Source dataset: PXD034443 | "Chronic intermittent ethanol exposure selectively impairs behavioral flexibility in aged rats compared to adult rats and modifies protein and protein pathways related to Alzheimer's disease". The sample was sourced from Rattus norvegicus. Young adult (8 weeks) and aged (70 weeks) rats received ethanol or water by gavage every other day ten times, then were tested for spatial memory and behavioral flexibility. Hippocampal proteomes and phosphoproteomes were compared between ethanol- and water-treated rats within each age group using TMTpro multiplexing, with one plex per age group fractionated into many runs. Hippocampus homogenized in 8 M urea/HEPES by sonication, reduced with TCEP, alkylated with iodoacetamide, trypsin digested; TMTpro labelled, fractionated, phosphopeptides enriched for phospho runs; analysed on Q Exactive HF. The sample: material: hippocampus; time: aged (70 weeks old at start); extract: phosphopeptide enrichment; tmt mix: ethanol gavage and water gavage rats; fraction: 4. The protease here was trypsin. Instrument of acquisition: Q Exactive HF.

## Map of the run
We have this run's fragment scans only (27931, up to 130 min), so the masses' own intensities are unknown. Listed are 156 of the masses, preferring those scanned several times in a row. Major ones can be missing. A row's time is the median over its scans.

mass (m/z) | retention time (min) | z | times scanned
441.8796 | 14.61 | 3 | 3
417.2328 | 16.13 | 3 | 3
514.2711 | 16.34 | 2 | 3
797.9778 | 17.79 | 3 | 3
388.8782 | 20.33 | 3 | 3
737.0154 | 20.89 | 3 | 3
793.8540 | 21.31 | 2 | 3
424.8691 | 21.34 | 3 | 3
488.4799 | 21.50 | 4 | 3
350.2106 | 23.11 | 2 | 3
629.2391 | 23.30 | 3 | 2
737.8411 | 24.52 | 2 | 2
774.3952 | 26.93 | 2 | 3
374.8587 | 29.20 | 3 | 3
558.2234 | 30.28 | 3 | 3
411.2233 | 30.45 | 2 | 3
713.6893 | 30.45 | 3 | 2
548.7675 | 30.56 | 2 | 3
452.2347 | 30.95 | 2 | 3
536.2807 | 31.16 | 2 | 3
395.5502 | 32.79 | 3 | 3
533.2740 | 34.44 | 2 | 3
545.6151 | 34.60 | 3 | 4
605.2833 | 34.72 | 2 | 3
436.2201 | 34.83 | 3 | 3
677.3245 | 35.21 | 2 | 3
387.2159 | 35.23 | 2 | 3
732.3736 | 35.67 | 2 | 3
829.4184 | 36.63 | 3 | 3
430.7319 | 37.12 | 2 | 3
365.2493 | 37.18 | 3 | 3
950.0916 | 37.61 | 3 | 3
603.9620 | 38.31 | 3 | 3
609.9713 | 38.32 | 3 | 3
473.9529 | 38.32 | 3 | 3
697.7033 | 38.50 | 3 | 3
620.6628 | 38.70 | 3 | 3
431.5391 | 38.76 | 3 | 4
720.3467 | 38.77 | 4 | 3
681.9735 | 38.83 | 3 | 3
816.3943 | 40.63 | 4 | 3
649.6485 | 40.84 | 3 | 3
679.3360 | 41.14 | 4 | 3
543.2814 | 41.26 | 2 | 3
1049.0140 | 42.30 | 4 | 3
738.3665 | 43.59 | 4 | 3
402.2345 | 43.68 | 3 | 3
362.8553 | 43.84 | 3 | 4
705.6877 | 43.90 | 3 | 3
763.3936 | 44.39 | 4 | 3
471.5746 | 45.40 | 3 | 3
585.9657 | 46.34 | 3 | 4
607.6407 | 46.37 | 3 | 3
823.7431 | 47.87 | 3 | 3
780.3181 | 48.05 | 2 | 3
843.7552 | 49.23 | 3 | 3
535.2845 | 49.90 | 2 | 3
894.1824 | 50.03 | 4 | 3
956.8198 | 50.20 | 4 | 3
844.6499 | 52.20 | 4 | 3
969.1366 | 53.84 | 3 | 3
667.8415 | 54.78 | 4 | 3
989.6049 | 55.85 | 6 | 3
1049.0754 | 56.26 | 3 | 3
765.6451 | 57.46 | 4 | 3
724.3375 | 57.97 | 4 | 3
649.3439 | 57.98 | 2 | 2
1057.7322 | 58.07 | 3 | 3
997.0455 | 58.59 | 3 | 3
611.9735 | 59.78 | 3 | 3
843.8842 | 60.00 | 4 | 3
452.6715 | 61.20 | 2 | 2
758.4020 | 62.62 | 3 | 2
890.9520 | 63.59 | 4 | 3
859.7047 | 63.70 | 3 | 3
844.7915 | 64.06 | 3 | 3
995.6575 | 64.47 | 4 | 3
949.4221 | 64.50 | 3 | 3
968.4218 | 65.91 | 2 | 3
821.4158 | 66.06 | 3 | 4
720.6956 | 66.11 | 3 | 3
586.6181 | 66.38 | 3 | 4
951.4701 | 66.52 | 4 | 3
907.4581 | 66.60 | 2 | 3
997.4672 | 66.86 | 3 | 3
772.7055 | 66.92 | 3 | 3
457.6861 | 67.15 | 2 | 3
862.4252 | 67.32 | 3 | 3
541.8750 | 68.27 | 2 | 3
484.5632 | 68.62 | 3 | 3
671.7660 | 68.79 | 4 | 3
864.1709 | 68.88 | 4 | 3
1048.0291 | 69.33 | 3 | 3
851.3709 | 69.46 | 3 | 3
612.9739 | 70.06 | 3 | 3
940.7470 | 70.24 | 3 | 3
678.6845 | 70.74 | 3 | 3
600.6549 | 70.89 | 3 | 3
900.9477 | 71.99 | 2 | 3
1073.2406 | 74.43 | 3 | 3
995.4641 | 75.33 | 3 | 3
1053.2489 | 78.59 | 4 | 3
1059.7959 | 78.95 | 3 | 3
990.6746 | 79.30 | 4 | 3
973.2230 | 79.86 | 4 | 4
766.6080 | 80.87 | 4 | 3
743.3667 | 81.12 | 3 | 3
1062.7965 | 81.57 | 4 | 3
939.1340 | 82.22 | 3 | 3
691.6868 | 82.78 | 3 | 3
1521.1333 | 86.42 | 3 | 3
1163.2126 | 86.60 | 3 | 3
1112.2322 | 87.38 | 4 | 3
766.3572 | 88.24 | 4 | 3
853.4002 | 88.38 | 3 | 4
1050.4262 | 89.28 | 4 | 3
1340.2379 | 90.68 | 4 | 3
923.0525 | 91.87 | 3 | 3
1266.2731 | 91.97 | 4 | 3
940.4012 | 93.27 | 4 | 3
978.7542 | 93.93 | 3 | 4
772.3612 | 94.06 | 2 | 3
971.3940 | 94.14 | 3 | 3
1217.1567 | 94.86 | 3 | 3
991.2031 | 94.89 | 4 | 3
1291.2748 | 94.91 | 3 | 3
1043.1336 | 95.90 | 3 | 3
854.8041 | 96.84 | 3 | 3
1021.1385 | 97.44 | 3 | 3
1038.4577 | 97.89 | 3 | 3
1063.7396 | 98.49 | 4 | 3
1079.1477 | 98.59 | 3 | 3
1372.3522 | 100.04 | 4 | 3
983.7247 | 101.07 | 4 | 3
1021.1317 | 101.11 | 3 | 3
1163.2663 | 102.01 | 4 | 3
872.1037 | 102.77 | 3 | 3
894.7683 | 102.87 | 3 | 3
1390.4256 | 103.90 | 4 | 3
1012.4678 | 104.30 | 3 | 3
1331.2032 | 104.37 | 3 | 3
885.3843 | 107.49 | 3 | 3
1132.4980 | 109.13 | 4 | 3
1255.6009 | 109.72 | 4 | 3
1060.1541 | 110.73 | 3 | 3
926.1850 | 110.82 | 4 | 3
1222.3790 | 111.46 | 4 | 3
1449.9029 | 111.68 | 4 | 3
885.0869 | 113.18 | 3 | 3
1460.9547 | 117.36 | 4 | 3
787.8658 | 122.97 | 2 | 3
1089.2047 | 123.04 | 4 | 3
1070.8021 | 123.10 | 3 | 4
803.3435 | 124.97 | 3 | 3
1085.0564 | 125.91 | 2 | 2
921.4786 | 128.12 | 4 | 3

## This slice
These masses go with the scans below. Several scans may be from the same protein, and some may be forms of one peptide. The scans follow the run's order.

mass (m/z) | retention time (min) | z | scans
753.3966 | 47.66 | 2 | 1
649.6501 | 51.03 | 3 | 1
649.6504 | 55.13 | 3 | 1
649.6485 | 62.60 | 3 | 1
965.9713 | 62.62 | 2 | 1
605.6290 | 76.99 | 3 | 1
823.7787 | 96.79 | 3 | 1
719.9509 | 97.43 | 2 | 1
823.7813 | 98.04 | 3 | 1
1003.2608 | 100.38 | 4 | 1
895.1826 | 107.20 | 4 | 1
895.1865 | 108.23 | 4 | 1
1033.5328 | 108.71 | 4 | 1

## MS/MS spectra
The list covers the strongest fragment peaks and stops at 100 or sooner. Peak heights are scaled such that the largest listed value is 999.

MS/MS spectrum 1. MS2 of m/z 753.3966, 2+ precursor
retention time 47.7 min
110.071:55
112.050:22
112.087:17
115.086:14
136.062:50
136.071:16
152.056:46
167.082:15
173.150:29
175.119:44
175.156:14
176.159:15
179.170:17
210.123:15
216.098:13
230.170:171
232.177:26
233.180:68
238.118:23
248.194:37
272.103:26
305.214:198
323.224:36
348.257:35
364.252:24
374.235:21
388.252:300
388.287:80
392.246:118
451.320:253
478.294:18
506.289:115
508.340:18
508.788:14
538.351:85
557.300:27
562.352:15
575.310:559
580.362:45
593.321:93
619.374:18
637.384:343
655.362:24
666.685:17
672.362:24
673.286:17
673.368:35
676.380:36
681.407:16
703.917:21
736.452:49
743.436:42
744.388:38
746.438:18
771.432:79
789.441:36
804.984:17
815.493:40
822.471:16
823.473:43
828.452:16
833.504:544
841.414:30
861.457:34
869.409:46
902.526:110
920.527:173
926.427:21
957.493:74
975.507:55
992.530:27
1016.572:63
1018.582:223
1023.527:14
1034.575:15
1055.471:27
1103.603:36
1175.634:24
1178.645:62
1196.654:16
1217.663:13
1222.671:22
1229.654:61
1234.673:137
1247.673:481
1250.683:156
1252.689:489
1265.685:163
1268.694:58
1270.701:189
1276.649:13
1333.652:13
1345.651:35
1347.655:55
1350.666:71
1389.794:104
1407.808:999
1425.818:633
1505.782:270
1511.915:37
Putative peptide: (+304.21)-SNS(+79.97)PVGEK(+304.21) (high, 99%)
Explained peaks: 305.21 is intact tag, 364.25 is a1, 392.25 is b1, 451.32 is y1, 478.29 is a2, 506.29 is b2, 508.79 is y7-H3PO4(2+), 562.35 is y2-H2O, 575.31 is b3-H3PO4, 580.36 is y2, 619.37 is y3-H2O, 637.38 is y3, 672.36 is b4-H3PO4, 673.29 is b3, 736.45 is y4, 744.39 is precursor-H2O(2+), 771.43 is b5-H3PO4, 815.49 is y5-H2O, 828.45 is b6-H3PO4, 833.50 is y5, 841.41 is a5, 869.41 is b5, 902.53 is y6-H3PO4, 926.43 is b6, 957.49 is b7-H3PO4, 1016.57 is y7-H3PO4, 1055.47 is b7, 1505.78 is precursor

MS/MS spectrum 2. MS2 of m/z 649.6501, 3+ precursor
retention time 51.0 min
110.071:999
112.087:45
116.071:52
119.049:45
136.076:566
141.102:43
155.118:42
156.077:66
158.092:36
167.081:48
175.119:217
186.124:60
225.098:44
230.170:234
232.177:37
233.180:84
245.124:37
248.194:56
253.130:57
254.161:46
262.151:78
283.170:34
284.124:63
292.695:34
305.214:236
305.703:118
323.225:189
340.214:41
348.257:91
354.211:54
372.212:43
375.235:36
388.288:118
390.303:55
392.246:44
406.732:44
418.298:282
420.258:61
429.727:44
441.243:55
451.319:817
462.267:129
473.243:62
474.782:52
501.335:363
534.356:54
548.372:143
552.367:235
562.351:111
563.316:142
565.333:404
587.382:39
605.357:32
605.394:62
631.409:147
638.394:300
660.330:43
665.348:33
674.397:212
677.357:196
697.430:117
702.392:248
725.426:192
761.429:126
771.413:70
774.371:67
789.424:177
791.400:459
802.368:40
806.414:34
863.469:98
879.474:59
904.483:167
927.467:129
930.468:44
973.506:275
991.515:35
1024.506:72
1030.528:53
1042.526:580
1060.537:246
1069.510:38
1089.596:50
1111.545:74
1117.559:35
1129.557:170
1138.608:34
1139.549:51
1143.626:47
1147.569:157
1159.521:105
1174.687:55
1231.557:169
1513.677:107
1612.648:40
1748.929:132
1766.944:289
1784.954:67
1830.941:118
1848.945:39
Putative peptide: (+304.21)-LM(+15.99)HSS(+79.97)SLNNTSISR (fairly high, 95%); (+304.21)-LM(+15.99)HSSS(+79.97)LNNTSISR (very low, 5%)
Explained peaks under the best match: 110.07 is Imm-H, 112.09 is Imm-R-NH3, 158.09 is y1-NH3, 175.12 is y1, 245.12 is y2-NH3, 262.15 is y2, 305.21 is intact tag, 375.24 is y3, 390.30 is a1, 418.30 is b1, 429.73 is b5-H3PO4(2+), 462.27 is y4, 473.24 is b6-H3PO4(2+), 501.34 is b2-CH4SO, 563.32 is y5, 565.33 is b2, 638.39 is b3-CH4SO, 660.33 is y6-NH3, 674.40 is a3, 677.36 is y6, 702.39 is b3, 725.43 is b4-CH4SO, 761.43 is a4, 771.41 is b4-H2O, 774.37 is y7-NH3, 789.42 is b4, 791.40 is y7, 904.48 is y8, 973.51 is y9-H2O, 991.52 is y9, 1060.54 is y10-H3PO4, 1147.57 is y11-H3PO4

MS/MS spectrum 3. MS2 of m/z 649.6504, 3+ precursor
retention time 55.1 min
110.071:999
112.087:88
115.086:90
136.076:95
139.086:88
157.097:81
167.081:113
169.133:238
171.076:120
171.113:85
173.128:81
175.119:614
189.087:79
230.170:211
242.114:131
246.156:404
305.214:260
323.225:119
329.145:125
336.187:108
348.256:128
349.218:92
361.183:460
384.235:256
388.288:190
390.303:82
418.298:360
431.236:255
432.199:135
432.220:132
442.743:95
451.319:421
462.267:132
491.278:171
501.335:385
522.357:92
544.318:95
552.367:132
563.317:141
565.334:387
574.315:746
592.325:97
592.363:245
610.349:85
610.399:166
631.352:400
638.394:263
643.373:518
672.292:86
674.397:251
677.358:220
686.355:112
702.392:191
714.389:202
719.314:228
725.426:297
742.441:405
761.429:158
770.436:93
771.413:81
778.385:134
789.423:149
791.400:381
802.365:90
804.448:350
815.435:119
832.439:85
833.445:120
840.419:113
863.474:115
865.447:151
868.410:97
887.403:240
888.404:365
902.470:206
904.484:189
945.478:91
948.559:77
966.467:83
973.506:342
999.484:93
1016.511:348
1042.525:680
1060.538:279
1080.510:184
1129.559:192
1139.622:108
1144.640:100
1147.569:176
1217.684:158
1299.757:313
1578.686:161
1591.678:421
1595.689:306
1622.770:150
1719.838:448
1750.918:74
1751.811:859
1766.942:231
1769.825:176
Same precursor as scan 2, but 4 min later. A modification may sit on another residue here, which would move the fragments between the two sites. Shared peaks include scan 2's b3, b4, y1, y4, y5, y6, y7 and y8.
Putative peptide: (+304.21)-LM(+15.99)HSSS(+79.97)LNNTSISR (fairly high, 85%); (+304.21)-LM(+15.99)HSS(+79.97)SLNNTSISR (very low, 10%)
Explained peaks under the best match: 110.07 is Imm-H, 112.09 is Imm-R-NH3, 175.12 is y1, 305.21 is intact tag, 390.30 is a1, 418.30 is b1, 462.27 is y4, 501.34 is b2-CH4SO, 563.32 is y5, 565.33 is b2, 638.39 is b3-CH4SO, 674.40 is a3, 677.36 is y6, 702.39 is b3, 725.43 is b4-CH4SO, 761.43 is a4, 771.41 is b4-H2O, 789.42 is b4, 791.40 is y7, 904.48 is y8, 945.48 is b6-H3PO4, 973.51 is y9-H3PO4, 1060.54 is y10-H3PO4, 1147.57 is y11-H3PO4

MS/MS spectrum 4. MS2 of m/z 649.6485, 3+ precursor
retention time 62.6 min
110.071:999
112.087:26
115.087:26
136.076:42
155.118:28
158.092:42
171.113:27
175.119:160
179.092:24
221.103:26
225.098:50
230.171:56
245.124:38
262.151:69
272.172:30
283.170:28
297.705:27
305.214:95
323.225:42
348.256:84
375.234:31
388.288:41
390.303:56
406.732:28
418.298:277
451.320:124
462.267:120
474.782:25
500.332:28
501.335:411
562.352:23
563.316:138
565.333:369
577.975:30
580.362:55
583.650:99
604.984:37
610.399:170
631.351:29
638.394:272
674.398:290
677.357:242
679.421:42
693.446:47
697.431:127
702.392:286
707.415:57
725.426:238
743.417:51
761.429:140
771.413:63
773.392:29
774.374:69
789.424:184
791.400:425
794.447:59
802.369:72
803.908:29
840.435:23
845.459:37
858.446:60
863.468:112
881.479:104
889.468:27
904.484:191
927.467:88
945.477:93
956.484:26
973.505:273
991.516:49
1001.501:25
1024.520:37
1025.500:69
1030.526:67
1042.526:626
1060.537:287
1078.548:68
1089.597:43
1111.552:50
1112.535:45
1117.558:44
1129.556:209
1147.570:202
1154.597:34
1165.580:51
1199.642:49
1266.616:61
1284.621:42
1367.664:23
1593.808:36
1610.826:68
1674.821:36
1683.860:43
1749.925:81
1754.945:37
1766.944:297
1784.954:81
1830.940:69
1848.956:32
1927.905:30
Same precursor as scan 2, but 12 min later. Shared peaks include that scan's y2, y3, y4, y5, y6, y7, y8 and y9.
Putative peptide: (+304.21)-LM(+15.99)HSS(+79.97)SLNNTSISR (medium, 70%); (+304.21)-LM(+15.99)HSSS(+79.97)LNNTSISR (very low, 25%)
Explained peaks under the best match: 110.07 is Imm-H, 112.09 is Imm-R-NH3, 158.09 is y1-NH3, 175.12 is y1, 225.10 is internal HS, 245.12 is y2-NH3, 262.15 is y2, 305.21 is intact tag, 375.23 is y3, 390.30 is a1, 418.30 is b1, 462.27 is y4, 501.34 is b2-CH4SO, 563.32 is y5, 565.33 is b2, 638.39 is b3-CH4SO, 674.40 is a3, 677.36 is y6, 702.39 is b3, 725.43 is b4-CH4SO, 761.43 is a4, 771.41 is b4-H2O, 773.39 is y7-H2O, 774.37 is y7-NH3, 789.42 is b4, 791.40 is y7, 858.45 is b5-H3PO4, 904.48 is y8, 945.48 is b6-H3PO4, 973.51 is y9-H2O, 991.52 is y9, 1060.54 is y10-H3PO4, 1147.57 is y11-H3PO4, 1284.62 is y12-H3PO4

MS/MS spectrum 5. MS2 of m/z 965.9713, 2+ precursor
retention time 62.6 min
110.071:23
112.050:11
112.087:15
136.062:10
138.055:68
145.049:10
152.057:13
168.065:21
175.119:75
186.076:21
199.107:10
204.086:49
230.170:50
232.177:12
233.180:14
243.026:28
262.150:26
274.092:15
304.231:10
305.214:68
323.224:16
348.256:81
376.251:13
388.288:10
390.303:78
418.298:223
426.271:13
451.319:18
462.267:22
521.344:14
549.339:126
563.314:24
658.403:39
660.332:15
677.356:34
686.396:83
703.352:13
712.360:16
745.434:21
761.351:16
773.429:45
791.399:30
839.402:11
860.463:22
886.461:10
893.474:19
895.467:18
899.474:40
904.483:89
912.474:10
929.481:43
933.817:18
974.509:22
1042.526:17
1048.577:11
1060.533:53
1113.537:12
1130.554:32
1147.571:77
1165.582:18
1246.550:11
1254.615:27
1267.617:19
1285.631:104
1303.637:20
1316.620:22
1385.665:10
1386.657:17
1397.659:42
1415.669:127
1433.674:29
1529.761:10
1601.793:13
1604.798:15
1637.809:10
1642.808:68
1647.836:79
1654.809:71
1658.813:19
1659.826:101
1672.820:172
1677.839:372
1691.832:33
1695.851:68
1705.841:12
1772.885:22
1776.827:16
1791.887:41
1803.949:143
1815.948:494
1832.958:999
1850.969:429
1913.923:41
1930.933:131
Relative to scan 2, the neutral mass is about 16.00 Da lighter. Shared peaks include scan 2's b1, y1, y2, y4, y5, y6, y7 and y8. Moved by the same mass: that scan's b2 to 549.34, b3 to 686.40, b4 to 773.43.
Putative peptide: (+304.21)-LMHSSS(+79.97)LNNTSISR (fairly high, 95%)
Explained peaks: 110.07 is Imm-H, 112.09 is Imm-R-NH3, 175.12 is y1, 262.15 is y2, 305.21 is intact tag, 390.30 is a1, 418.30 is b1, 462.27 is y4, 521.34 is a2, 549.34 is b2, 563.31 is y5, 658.40 is a3, 660.33 is y6-NH3, 677.36 is y6, 686.40 is b3, 745.43 is a4, 773.43 is b4, 791.40 is y7, 860.46 is b5, 904.48 is y8, 929.48 is b6-H3PO4, 1060.53 is y10-H3PO4, 1147.57 is y11-H3PO4, 1415.67 is y13-H3PO4, 1930.93 is precursor

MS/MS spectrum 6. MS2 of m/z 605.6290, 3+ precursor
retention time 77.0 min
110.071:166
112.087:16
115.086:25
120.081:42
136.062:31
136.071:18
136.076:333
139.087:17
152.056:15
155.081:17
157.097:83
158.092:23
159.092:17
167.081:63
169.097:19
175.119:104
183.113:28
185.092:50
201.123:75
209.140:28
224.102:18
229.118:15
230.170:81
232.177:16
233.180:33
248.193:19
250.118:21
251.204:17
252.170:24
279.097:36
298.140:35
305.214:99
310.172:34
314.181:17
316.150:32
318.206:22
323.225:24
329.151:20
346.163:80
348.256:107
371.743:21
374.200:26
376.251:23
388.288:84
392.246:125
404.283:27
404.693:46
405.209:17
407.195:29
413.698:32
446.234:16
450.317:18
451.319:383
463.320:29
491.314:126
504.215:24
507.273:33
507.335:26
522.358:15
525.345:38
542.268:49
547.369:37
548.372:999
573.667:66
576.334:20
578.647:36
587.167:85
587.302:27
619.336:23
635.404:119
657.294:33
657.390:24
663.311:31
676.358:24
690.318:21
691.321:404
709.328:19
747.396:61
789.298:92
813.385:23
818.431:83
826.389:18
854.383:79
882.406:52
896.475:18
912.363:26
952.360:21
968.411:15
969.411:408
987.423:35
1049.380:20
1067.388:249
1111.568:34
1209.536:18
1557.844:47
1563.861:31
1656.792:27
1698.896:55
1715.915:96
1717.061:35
Putative peptide: (+304.21)-SDS(+79.97)DYDLSPK(+304.21) (high, 99%)
Explained peaks: 136.08 is Imm-Y, 157.10 is internal SP-CO, 167.08 is internal SP-H2O, 183.11 is internal LS-H2O, 185.09 is internal SP, 201.12 is internal LS, 229.12 is internal DL, 279.10 is internal DY, 298.14 is internal DLS-H2O, 305.21 is intact tag, 316.15 is internal DLS, 318.21 is y3(2+), 392.25 is b1, 451.32 is y1, 507.27 is b2, 548.37 is y2, 635.40 is y3, 691.32 is b4-H3PO4, 789.30 is b4, 854.38 is b5-H3PO4, 952.36 is b5, 969.41 is b6-H3PO4, 1049.38 is b6-H2O, 1067.39 is b6

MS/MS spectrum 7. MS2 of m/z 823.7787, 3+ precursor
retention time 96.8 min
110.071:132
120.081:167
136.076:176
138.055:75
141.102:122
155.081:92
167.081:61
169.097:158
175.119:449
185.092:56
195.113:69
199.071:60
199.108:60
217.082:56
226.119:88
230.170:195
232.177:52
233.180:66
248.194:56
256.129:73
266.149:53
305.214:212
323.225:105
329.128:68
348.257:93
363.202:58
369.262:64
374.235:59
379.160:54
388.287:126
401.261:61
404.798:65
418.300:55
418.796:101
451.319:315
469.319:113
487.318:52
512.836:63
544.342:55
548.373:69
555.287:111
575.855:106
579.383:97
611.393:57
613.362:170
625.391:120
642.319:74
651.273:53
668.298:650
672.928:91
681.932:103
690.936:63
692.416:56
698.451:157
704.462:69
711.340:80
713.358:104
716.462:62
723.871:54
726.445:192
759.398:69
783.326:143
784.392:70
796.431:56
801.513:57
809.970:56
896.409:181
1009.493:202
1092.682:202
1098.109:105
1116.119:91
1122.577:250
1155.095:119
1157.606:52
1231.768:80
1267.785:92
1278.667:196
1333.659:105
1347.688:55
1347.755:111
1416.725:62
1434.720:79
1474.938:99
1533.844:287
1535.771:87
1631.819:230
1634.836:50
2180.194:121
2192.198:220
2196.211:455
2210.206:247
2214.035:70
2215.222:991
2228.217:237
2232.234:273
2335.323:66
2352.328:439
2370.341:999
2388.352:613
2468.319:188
Putative peptide: (+304.21)-K(+304.21)VTSS(+79.97)GVLLLDNYTDR (high, 98%)
Explained peaks: 136.08 is Imm-Y, 175.12 is y1, 305.21 is intact tag, 369.26 is b1(2+), 379.16 is internal NYT, 418.80 is b2(2+), 469.32 is b3(2+), 512.84 is b4(2+), 575.86 is b6-H3PO4(2+), 625.39 is b7-H3PO4(2+), 651.27 is y5-NH3, 668.30 is y5, 681.93 is b8-H3PO4(2+), 783.33 is y6, 896.41 is y7, 1009.49 is y8, 1122.58 is y9, 1278.67 is y11, 1347.69 is y12-H3PO4, 1347.76 is b7, 1434.72 is y13-H3PO4, 1535.77 is y14-H3PO4, 1634.84 is y15-H3PO4, 2180.19 is b14

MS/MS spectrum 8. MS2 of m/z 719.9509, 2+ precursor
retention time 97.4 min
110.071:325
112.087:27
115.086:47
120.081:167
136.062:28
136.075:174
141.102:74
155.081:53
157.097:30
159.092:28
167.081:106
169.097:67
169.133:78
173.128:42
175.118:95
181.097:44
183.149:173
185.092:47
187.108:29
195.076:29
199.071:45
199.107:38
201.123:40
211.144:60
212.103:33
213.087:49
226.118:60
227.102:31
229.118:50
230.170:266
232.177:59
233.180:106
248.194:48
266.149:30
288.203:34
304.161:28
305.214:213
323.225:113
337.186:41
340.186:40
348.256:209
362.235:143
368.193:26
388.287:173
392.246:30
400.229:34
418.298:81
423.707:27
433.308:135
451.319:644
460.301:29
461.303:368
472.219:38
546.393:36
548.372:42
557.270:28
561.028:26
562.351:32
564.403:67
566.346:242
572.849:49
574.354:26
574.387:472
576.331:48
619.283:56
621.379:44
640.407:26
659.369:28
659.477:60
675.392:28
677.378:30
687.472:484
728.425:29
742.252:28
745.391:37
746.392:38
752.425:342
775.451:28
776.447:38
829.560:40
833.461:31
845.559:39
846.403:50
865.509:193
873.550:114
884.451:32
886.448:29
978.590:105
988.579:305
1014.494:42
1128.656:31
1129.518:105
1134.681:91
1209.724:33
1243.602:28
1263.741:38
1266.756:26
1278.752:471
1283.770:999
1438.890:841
Putative peptide: (+304.21)-GVLLWDK(+304.21) (high, 99%)
Explained peaks: 159.09 is Imm-W, 305.21 is intact tag, 362.24 is b1, 433.31 is a2, 451.32 is y1, 461.30 is b2, 546.39 is a3, 566.35 is y2, 574.39 is b3, 659.48 is a4, 687.47 is b4, 752.43 is y3, 845.56 is a5, 865.51 is y4, 873.55 is b5, 978.59 is y5, 988.58 is b6, 1438.89 is precursor

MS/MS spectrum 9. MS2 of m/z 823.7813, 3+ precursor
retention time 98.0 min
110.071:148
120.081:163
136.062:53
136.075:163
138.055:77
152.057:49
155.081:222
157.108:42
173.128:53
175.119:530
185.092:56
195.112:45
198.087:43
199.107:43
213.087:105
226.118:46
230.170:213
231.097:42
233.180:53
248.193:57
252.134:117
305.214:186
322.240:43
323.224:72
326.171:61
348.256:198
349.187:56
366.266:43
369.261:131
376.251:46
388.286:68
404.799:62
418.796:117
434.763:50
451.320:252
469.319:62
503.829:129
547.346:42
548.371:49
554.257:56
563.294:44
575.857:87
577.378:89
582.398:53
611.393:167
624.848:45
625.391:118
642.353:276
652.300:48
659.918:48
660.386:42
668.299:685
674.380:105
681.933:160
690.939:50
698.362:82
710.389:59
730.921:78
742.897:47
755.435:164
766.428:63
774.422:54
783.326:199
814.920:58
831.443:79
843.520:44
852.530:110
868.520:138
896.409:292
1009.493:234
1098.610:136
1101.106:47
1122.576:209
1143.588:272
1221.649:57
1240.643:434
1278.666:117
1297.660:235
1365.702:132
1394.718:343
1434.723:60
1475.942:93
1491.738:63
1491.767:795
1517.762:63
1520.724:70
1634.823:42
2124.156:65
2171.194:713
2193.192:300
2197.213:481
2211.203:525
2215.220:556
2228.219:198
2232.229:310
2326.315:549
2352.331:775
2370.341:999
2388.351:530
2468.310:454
Same precursor as scan 7. A modification may sit on another residue here, which would move the fragments between the two sites. Shared peaks include scan 7's b3(2+), y1, y5, y6, y7, y8, y9 and y11.
Putative peptide: (+304.21)-K(+304.21)VTS(+79.97)SGVLLLDNYTDR (high, 98%)
Explained peaks: 136.08 is Imm-Y, 157.11 is y1-H2O, 175.12 is y1, 305.21 is intact tag, 369.26 is b1(2+), 418.80 is b2(2+), 469.32 is b3(2+), 503.83 is b4-H3PO4(2+), 547.35 is b5-H3PO4(2+), 554.26 is y4, 575.86 is b6-H3PO4(2+), 624.85 is b6(2+), 625.39 is b7-H3PO4(2+), 668.30 is y5, 674.38 is b7(2+), 681.93 is b8-H3PO4(2+), 730.92 is b8(2+), 783.33 is y6, 852.53 is b11-H3PO4(2+), 896.41 is y7, 1009.49 is y8, 1122.58 is y9, 1221.65 is y10, 1278.67 is y11, 1365.70 is y12, 1434.72 is y13-H3PO4, 1475.94 is b9-H3PO4, 1634.82 is y15-H3PO4

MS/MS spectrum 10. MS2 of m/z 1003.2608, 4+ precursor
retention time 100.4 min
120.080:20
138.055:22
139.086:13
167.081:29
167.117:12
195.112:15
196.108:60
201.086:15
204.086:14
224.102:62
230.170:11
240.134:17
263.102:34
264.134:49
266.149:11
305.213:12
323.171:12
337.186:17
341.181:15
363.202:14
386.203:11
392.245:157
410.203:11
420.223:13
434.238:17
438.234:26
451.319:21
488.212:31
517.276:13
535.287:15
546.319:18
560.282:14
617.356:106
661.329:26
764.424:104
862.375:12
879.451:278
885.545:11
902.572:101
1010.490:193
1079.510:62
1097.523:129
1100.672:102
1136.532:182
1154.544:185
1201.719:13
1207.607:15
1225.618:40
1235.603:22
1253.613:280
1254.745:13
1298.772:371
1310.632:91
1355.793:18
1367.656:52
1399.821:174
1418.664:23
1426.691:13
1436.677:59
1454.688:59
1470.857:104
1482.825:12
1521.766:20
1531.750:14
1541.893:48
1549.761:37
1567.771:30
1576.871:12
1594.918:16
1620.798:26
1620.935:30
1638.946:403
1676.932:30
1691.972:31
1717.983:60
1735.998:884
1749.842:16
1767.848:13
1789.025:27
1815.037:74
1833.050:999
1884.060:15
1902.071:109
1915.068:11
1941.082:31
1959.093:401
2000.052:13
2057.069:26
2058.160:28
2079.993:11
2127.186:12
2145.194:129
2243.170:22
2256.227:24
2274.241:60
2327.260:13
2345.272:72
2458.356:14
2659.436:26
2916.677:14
Putative peptide: (+304.21)-SPGAFDMSGVGGSLAESVGS(+79.97)PPPAATPTPTPPTRK(+304.21) (high, 99%)
Explained peaks: 120.08 is Imm-F, 167.12 is internal PP-CO, 195.11 is internal PP, 201.09 is internal AE, 240.13 is internal PAA, 263.10 is internal FD, 266.15 is internal PPA, 305.21 is intact tag, 337.19 is internal PPAA, 341.18 is internal PAAT, 363.20 is internal PPPA, 392.25 is b1, 434.24 is internal PPPAA, 438.23 is internal PPAAT, 451.32 is y1, 488.21 is internal PGAFD, 535.29 is internal PPPAAT, 546.32 is b3, 617.36 is b4, 764.42 is b5, 879.45 is b6, 885.55 is y5-NH3, 902.57 is y5, 1010.49 is b7, 1079.51 is b8-H2O, 1097.52 is b8, 1100.67 is y7, 1136.53 is b9-H2O, 1154.54 is b9, 1201.72 is y8, 1225.62 is a10, 1235.60 is b10-H2O, 1253.61 is b10, 1298.77 is y9, 1310.63 is b11, 1367.66 is b12, 1399.82 is y10, 1426.69 is a13, 1436.68 is b13-H2O, 1454.69 is b13, 1470.86 is y11, 1541.89 is y12, 1549.76 is b14-H2O, 1567.77 is b14, 1620.80 is b15-H2O, 1620.94 is y13-H2O, 1638.95 is y13, 1717.98 is y14-H2O, 1736.00 is y14, 1749.84 is b16-H2O, 1767.85 is b16, 1815.04 is y15-H2O, 1833.05 is y15, 1902.07 is y16-H3PO4, 1959.09 is y17-H3PO4, 2000.05 is y16, 2057.07 is y17, 2058.16 is y18-H3PO4, 2079.99 is b20-H3PO4, 2145.19 is y19-H3PO4, 2243.17 is y19, 2274.24 is y20-H3PO4, 2345.27 is y21-H3PO4, 2458.36 is y22-H3PO4, 2659.44 is y25-H3PO4

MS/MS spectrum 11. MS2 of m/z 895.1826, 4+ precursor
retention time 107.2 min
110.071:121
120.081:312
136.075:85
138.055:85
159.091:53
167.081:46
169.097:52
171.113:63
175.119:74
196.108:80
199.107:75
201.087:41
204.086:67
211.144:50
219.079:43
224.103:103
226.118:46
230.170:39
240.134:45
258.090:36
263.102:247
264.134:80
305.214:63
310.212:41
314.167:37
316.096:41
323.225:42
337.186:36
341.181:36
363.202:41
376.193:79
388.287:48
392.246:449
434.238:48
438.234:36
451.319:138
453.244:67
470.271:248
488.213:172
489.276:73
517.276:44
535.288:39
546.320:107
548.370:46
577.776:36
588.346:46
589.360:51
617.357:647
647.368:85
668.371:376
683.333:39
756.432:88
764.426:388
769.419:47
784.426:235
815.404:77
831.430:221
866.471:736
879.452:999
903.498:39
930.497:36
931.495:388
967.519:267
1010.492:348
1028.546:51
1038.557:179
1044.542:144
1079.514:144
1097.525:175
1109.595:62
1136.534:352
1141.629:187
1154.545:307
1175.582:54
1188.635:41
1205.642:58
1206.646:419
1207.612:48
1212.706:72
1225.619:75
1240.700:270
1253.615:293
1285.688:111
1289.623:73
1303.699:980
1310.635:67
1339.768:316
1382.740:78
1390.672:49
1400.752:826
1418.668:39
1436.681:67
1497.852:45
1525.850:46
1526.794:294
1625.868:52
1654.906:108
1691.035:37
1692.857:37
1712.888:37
Against scan 10, the neutral mass is about 432.31 Da lighter. Recurring here: scan 10's b4, b5, b6, b7, b8, b9, b10 and b11. Moved by the same mass: scan 10's y7 to 668.37 (y6 here), y8 to 769.42 (y7 here), y9 to 866.47 (y8 here), y10 to 967.52 (y9 here), y11 to 1038.56 (y10 here).
Putative peptide: (+304.21)-SPGAFDMSGVGGSLAESVGS(+79.97)PPPAATPTPTPPTR (fairly high, 95%)
Explained peaks: 120.08 is Imm-F, 169.10 is internal PA, 171.11 is internal TP-CO, 175.12 is y1, 199.11 is internal TP, 201.09 is internal AE, 219.08 is internal MS, 226.12 is internal PGA, 240.13 is internal PAA, 263.10 is internal FD, 305.21 is intact tag, 337.19 is internal PPAA, 341.18 is internal PAAT, 363.20 is internal PPPA, 392.25 is b1, 434.24 is internal PPPAA, 438.23 is internal PPAAT, 453.24 is y4-NH3, 470.27 is y4, 488.21 is internal PGAFD, 535.29 is internal PPPAAT, 546.32 is b3, 589.36 is a4, 617.36 is b4, 668.37 is y6, 764.43 is b5, 769.42 is y7, 866.47 is y8, 879.45 is b6, 967.52 is y9, 1010.49 is b7, 1038.56 is y10, 1079.51 is b8-H2O, 1097.53 is b8, 1109.60 is y11, 1136.53 is b9-H2O, 1154.55 is b9, 1188.64 is y12-H2O, 1206.65 is y12, 1225.62 is a10, 1253.62 is b10, 1285.69 is y13-H2O, 1303.70 is y13, 1310.64 is b11, 1382.74 is y14-H2O, 1400.75 is y14, 1436.68 is b13-H2O, 1526.79 is y16-H3PO4, 1625.87 is y17-H3PO4, 1712.89 is y18-H3PO4

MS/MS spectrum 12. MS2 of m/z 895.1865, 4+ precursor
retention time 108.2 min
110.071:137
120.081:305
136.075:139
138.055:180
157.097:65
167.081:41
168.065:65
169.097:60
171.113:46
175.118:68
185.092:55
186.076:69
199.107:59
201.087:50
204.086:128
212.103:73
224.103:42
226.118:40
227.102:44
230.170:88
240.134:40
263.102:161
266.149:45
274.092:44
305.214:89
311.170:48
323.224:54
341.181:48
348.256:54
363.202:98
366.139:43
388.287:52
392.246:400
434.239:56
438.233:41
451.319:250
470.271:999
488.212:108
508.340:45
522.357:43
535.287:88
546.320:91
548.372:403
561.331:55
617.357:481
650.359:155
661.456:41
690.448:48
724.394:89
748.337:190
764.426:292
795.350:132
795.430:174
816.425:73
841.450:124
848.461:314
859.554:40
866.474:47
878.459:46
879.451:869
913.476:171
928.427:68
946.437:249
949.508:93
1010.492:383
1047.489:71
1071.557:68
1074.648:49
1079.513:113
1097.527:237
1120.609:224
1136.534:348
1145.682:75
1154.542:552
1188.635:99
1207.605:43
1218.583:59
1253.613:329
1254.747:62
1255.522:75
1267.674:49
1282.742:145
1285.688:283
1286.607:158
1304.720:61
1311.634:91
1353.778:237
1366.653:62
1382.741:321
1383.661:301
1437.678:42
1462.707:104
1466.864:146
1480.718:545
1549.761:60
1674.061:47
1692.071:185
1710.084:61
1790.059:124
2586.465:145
Same precursor as scan 11. A modification may sit on another residue here, which would move the fragments between the two sites. Shared peaks include scan 11's b5, b6, b7, b8, b9, b10, y1 and y4.
Putative peptide: (+304.21)-SPGAFDMSGVGGSLAESVGSPPPAATPTPT(+79.97)PPTR (high, 98%)
Explained peaks: 120.08 is Imm-F, 157.10 is internal GV, 167.08 is internal SP-H2O, 169.10 is internal PA, 171.11 is internal TP-CO, 175.12 is y1, 185.09 is internal SP, 199.11 is internal TP, 201.09 is internal AE, 226.12 is internal PGA, 240.13 is internal PAA, 263.10 is internal FD, 266.15 is internal PPA, 305.21 is intact tag, 341.18 is internal VGSP, 363.20 is internal PPPA, 392.25 is b1, 434.24 is internal PPPAA, 438.23 is internal PPAAT, 470.27 is y4, 488.21 is internal PGAFD, 535.29 is internal PPPAAT, 546.32 is b3, 617.36 is b4, 650.36 is y6-H3PO4, 748.34 is y6, 764.43 is b5, 848.46 is y8-H3PO4, 879.45 is b6, 928.43 is y8-H2O, 946.44 is y8, 949.51 is y9-H3PO4, 1010.49 is b7, 1047.49 is y9, 1079.51 is b8-H2O, 1097.53 is b8, 1136.53 is b9-H2O, 1154.54 is b9, 1188.64 is y12-H3PO4, 1253.61 is b10, 1285.69 is y13-H3PO4, 1286.61 is y12, 1382.74 is y14-H3PO4, 1383.66 is y13, 1462.71 is y14-H2O, 1480.72 is y14, 1549.76 is b14-H2O

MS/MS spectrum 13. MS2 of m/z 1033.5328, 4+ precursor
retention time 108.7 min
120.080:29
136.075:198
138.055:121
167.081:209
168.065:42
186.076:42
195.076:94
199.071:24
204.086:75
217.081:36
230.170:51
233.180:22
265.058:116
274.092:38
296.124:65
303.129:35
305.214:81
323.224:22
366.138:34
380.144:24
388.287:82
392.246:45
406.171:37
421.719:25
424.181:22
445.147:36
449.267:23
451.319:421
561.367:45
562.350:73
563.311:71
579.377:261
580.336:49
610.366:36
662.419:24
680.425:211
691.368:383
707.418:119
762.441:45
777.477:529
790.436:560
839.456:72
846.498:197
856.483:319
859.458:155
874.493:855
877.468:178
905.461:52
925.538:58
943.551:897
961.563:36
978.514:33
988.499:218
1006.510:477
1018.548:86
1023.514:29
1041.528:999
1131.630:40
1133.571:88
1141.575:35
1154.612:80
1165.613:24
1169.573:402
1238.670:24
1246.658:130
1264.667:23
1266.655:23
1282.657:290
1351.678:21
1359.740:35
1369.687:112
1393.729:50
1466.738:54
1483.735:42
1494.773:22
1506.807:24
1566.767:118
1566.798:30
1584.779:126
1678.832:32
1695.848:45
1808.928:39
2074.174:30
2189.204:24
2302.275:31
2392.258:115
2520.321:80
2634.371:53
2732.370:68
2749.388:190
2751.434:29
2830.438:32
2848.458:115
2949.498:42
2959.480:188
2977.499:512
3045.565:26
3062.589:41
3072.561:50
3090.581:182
Putative peptide: (+304.21)-SGNQVSEYISNTFLDK(+304.21)QNDVEIPS(+79.97)PTQK(+304.21) (high, 99%)
Explained peaks: 120.08 is Imm-F, 136.08 is Imm-Y, 199.07 is internal SE-H2O, 217.08 is internal SE, 265.06 is internal PS(+79.97), 303.13 is internal SNT, 305.21 is intact tag, 380.14 is internal SEY, 392.25 is b1, 449.27 is b2, 451.32 is y1, 561.37 is y2-H2O, 562.35 is y2-NH3, 563.31 is b3, 579.38 is y2, 662.42 is y3-H2O, 680.43 is y3, 691.37 is b4, 762.44 is a5, 777.48 is y4, 790.44 is b5, 846.50 is y5-H3PO4, 859.46 is b6-H2O, 877.47 is b6, 943.55 is y6-H3PO4, 978.51 is a7, 988.50 is b7-H2O, 1006.51 is b7, 1023.51 is y6-H2O, 1041.53 is y6, 1141.58 is a8, 1154.61 is y7, 1169.57 is b8, 1282.66 is b9, 1351.68 is b10-H2O, 1369.69 is b10, 1483.74 is b11, 1566.77 is b12-H2O, 1584.78 is b12, 2074.17 is y13-H3PO4, 2189.20 is y14-H3PO4, 2302.28 is y15-H3PO4, 2392.26 is b16, 2520.32 is b17, 2634.37 is b18, 2732.37 is b19-NH3, 2749.39 is b19, 2830.44 is b20-H2O, 2848.46 is b20, 2949.50 is a21, 2959.48 is b21-H2O, 2977.50 is b21, 3062.59 is a22, 3072.56 is b22-H2O, 3090.58 is b22

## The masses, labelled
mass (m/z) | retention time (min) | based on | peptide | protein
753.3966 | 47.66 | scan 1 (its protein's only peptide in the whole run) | (+304.21)-SNS(+79.97)PVGEK(+304.21) | Zmynd8 (rests on one peptide)
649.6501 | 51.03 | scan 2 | (+304.21)-LM(+15.99)HSS(+79.97)SLNNTSISR (site uncertain) | Pde4b
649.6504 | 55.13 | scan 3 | (+304.21)-LM(+15.99)HSSS(+79.97)LNNTSISR (site uncertain) | Pde4b
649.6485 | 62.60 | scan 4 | (+304.21)-LM(+15.99)HSS(+79.97)SLNNTSISR (site uncertain) | Pde4b
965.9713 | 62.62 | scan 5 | (+304.21)-LMHSSS(+79.97)LNNTSISR | Pde4b
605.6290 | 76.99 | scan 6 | (+304.21)-SDS(+79.97)DYDLSPK(+304.21) | Pde4b (or a close relative)
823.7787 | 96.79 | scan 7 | (+304.21)-K(+304.21)VTSS(+79.97)GVLLLDNYTDR | Pde4b
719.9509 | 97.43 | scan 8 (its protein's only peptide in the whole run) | (+304.21)-GVLLWDK(+304.21) | Nt5dc3 (rests on one peptide)
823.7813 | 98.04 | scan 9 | (+304.21)-K(+304.21)VTS(+79.97)SGVLLLDNYTDR | Pde4b
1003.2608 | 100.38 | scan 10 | (+304.21)-SPGAFDMSGVGGSLAESVGS(+79.97)PPPAATPTPTPPTRK(+304.21) | Epn1
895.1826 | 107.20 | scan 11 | (+304.21)-SPGAFDMSGVGGSLAESVGS(+79.97)PPPAATPTPTPPTR | Epn1
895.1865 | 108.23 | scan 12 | (+304.21)-SPGAFDMSGVGGSLAESVGSPPPAATPTPT(+79.97)PPTR | Epn1
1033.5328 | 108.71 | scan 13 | (+304.21)-SGNQVSEYISNTFLDK(+304.21)QNDVEIPS(+79.97)PTQK(+304.21) | Pde4b

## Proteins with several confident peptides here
- Scans 2, 3, 4, 5, 6, 7, 9 and 13: 4 peptides of 3',5'-cyclic-AMP phosphodiesterase 4B (Pde4b, P14646). These scans cover residues 138-147, 267-294, 314-327 and 537-552 of its 736 residues. 1 of the peptides could also come from a close relative.
- Scans 10, 11 and 12: 2 peptides of Epsin-1 (Epn1, O88339). These scans cover residues 434-468 of its 575 residues.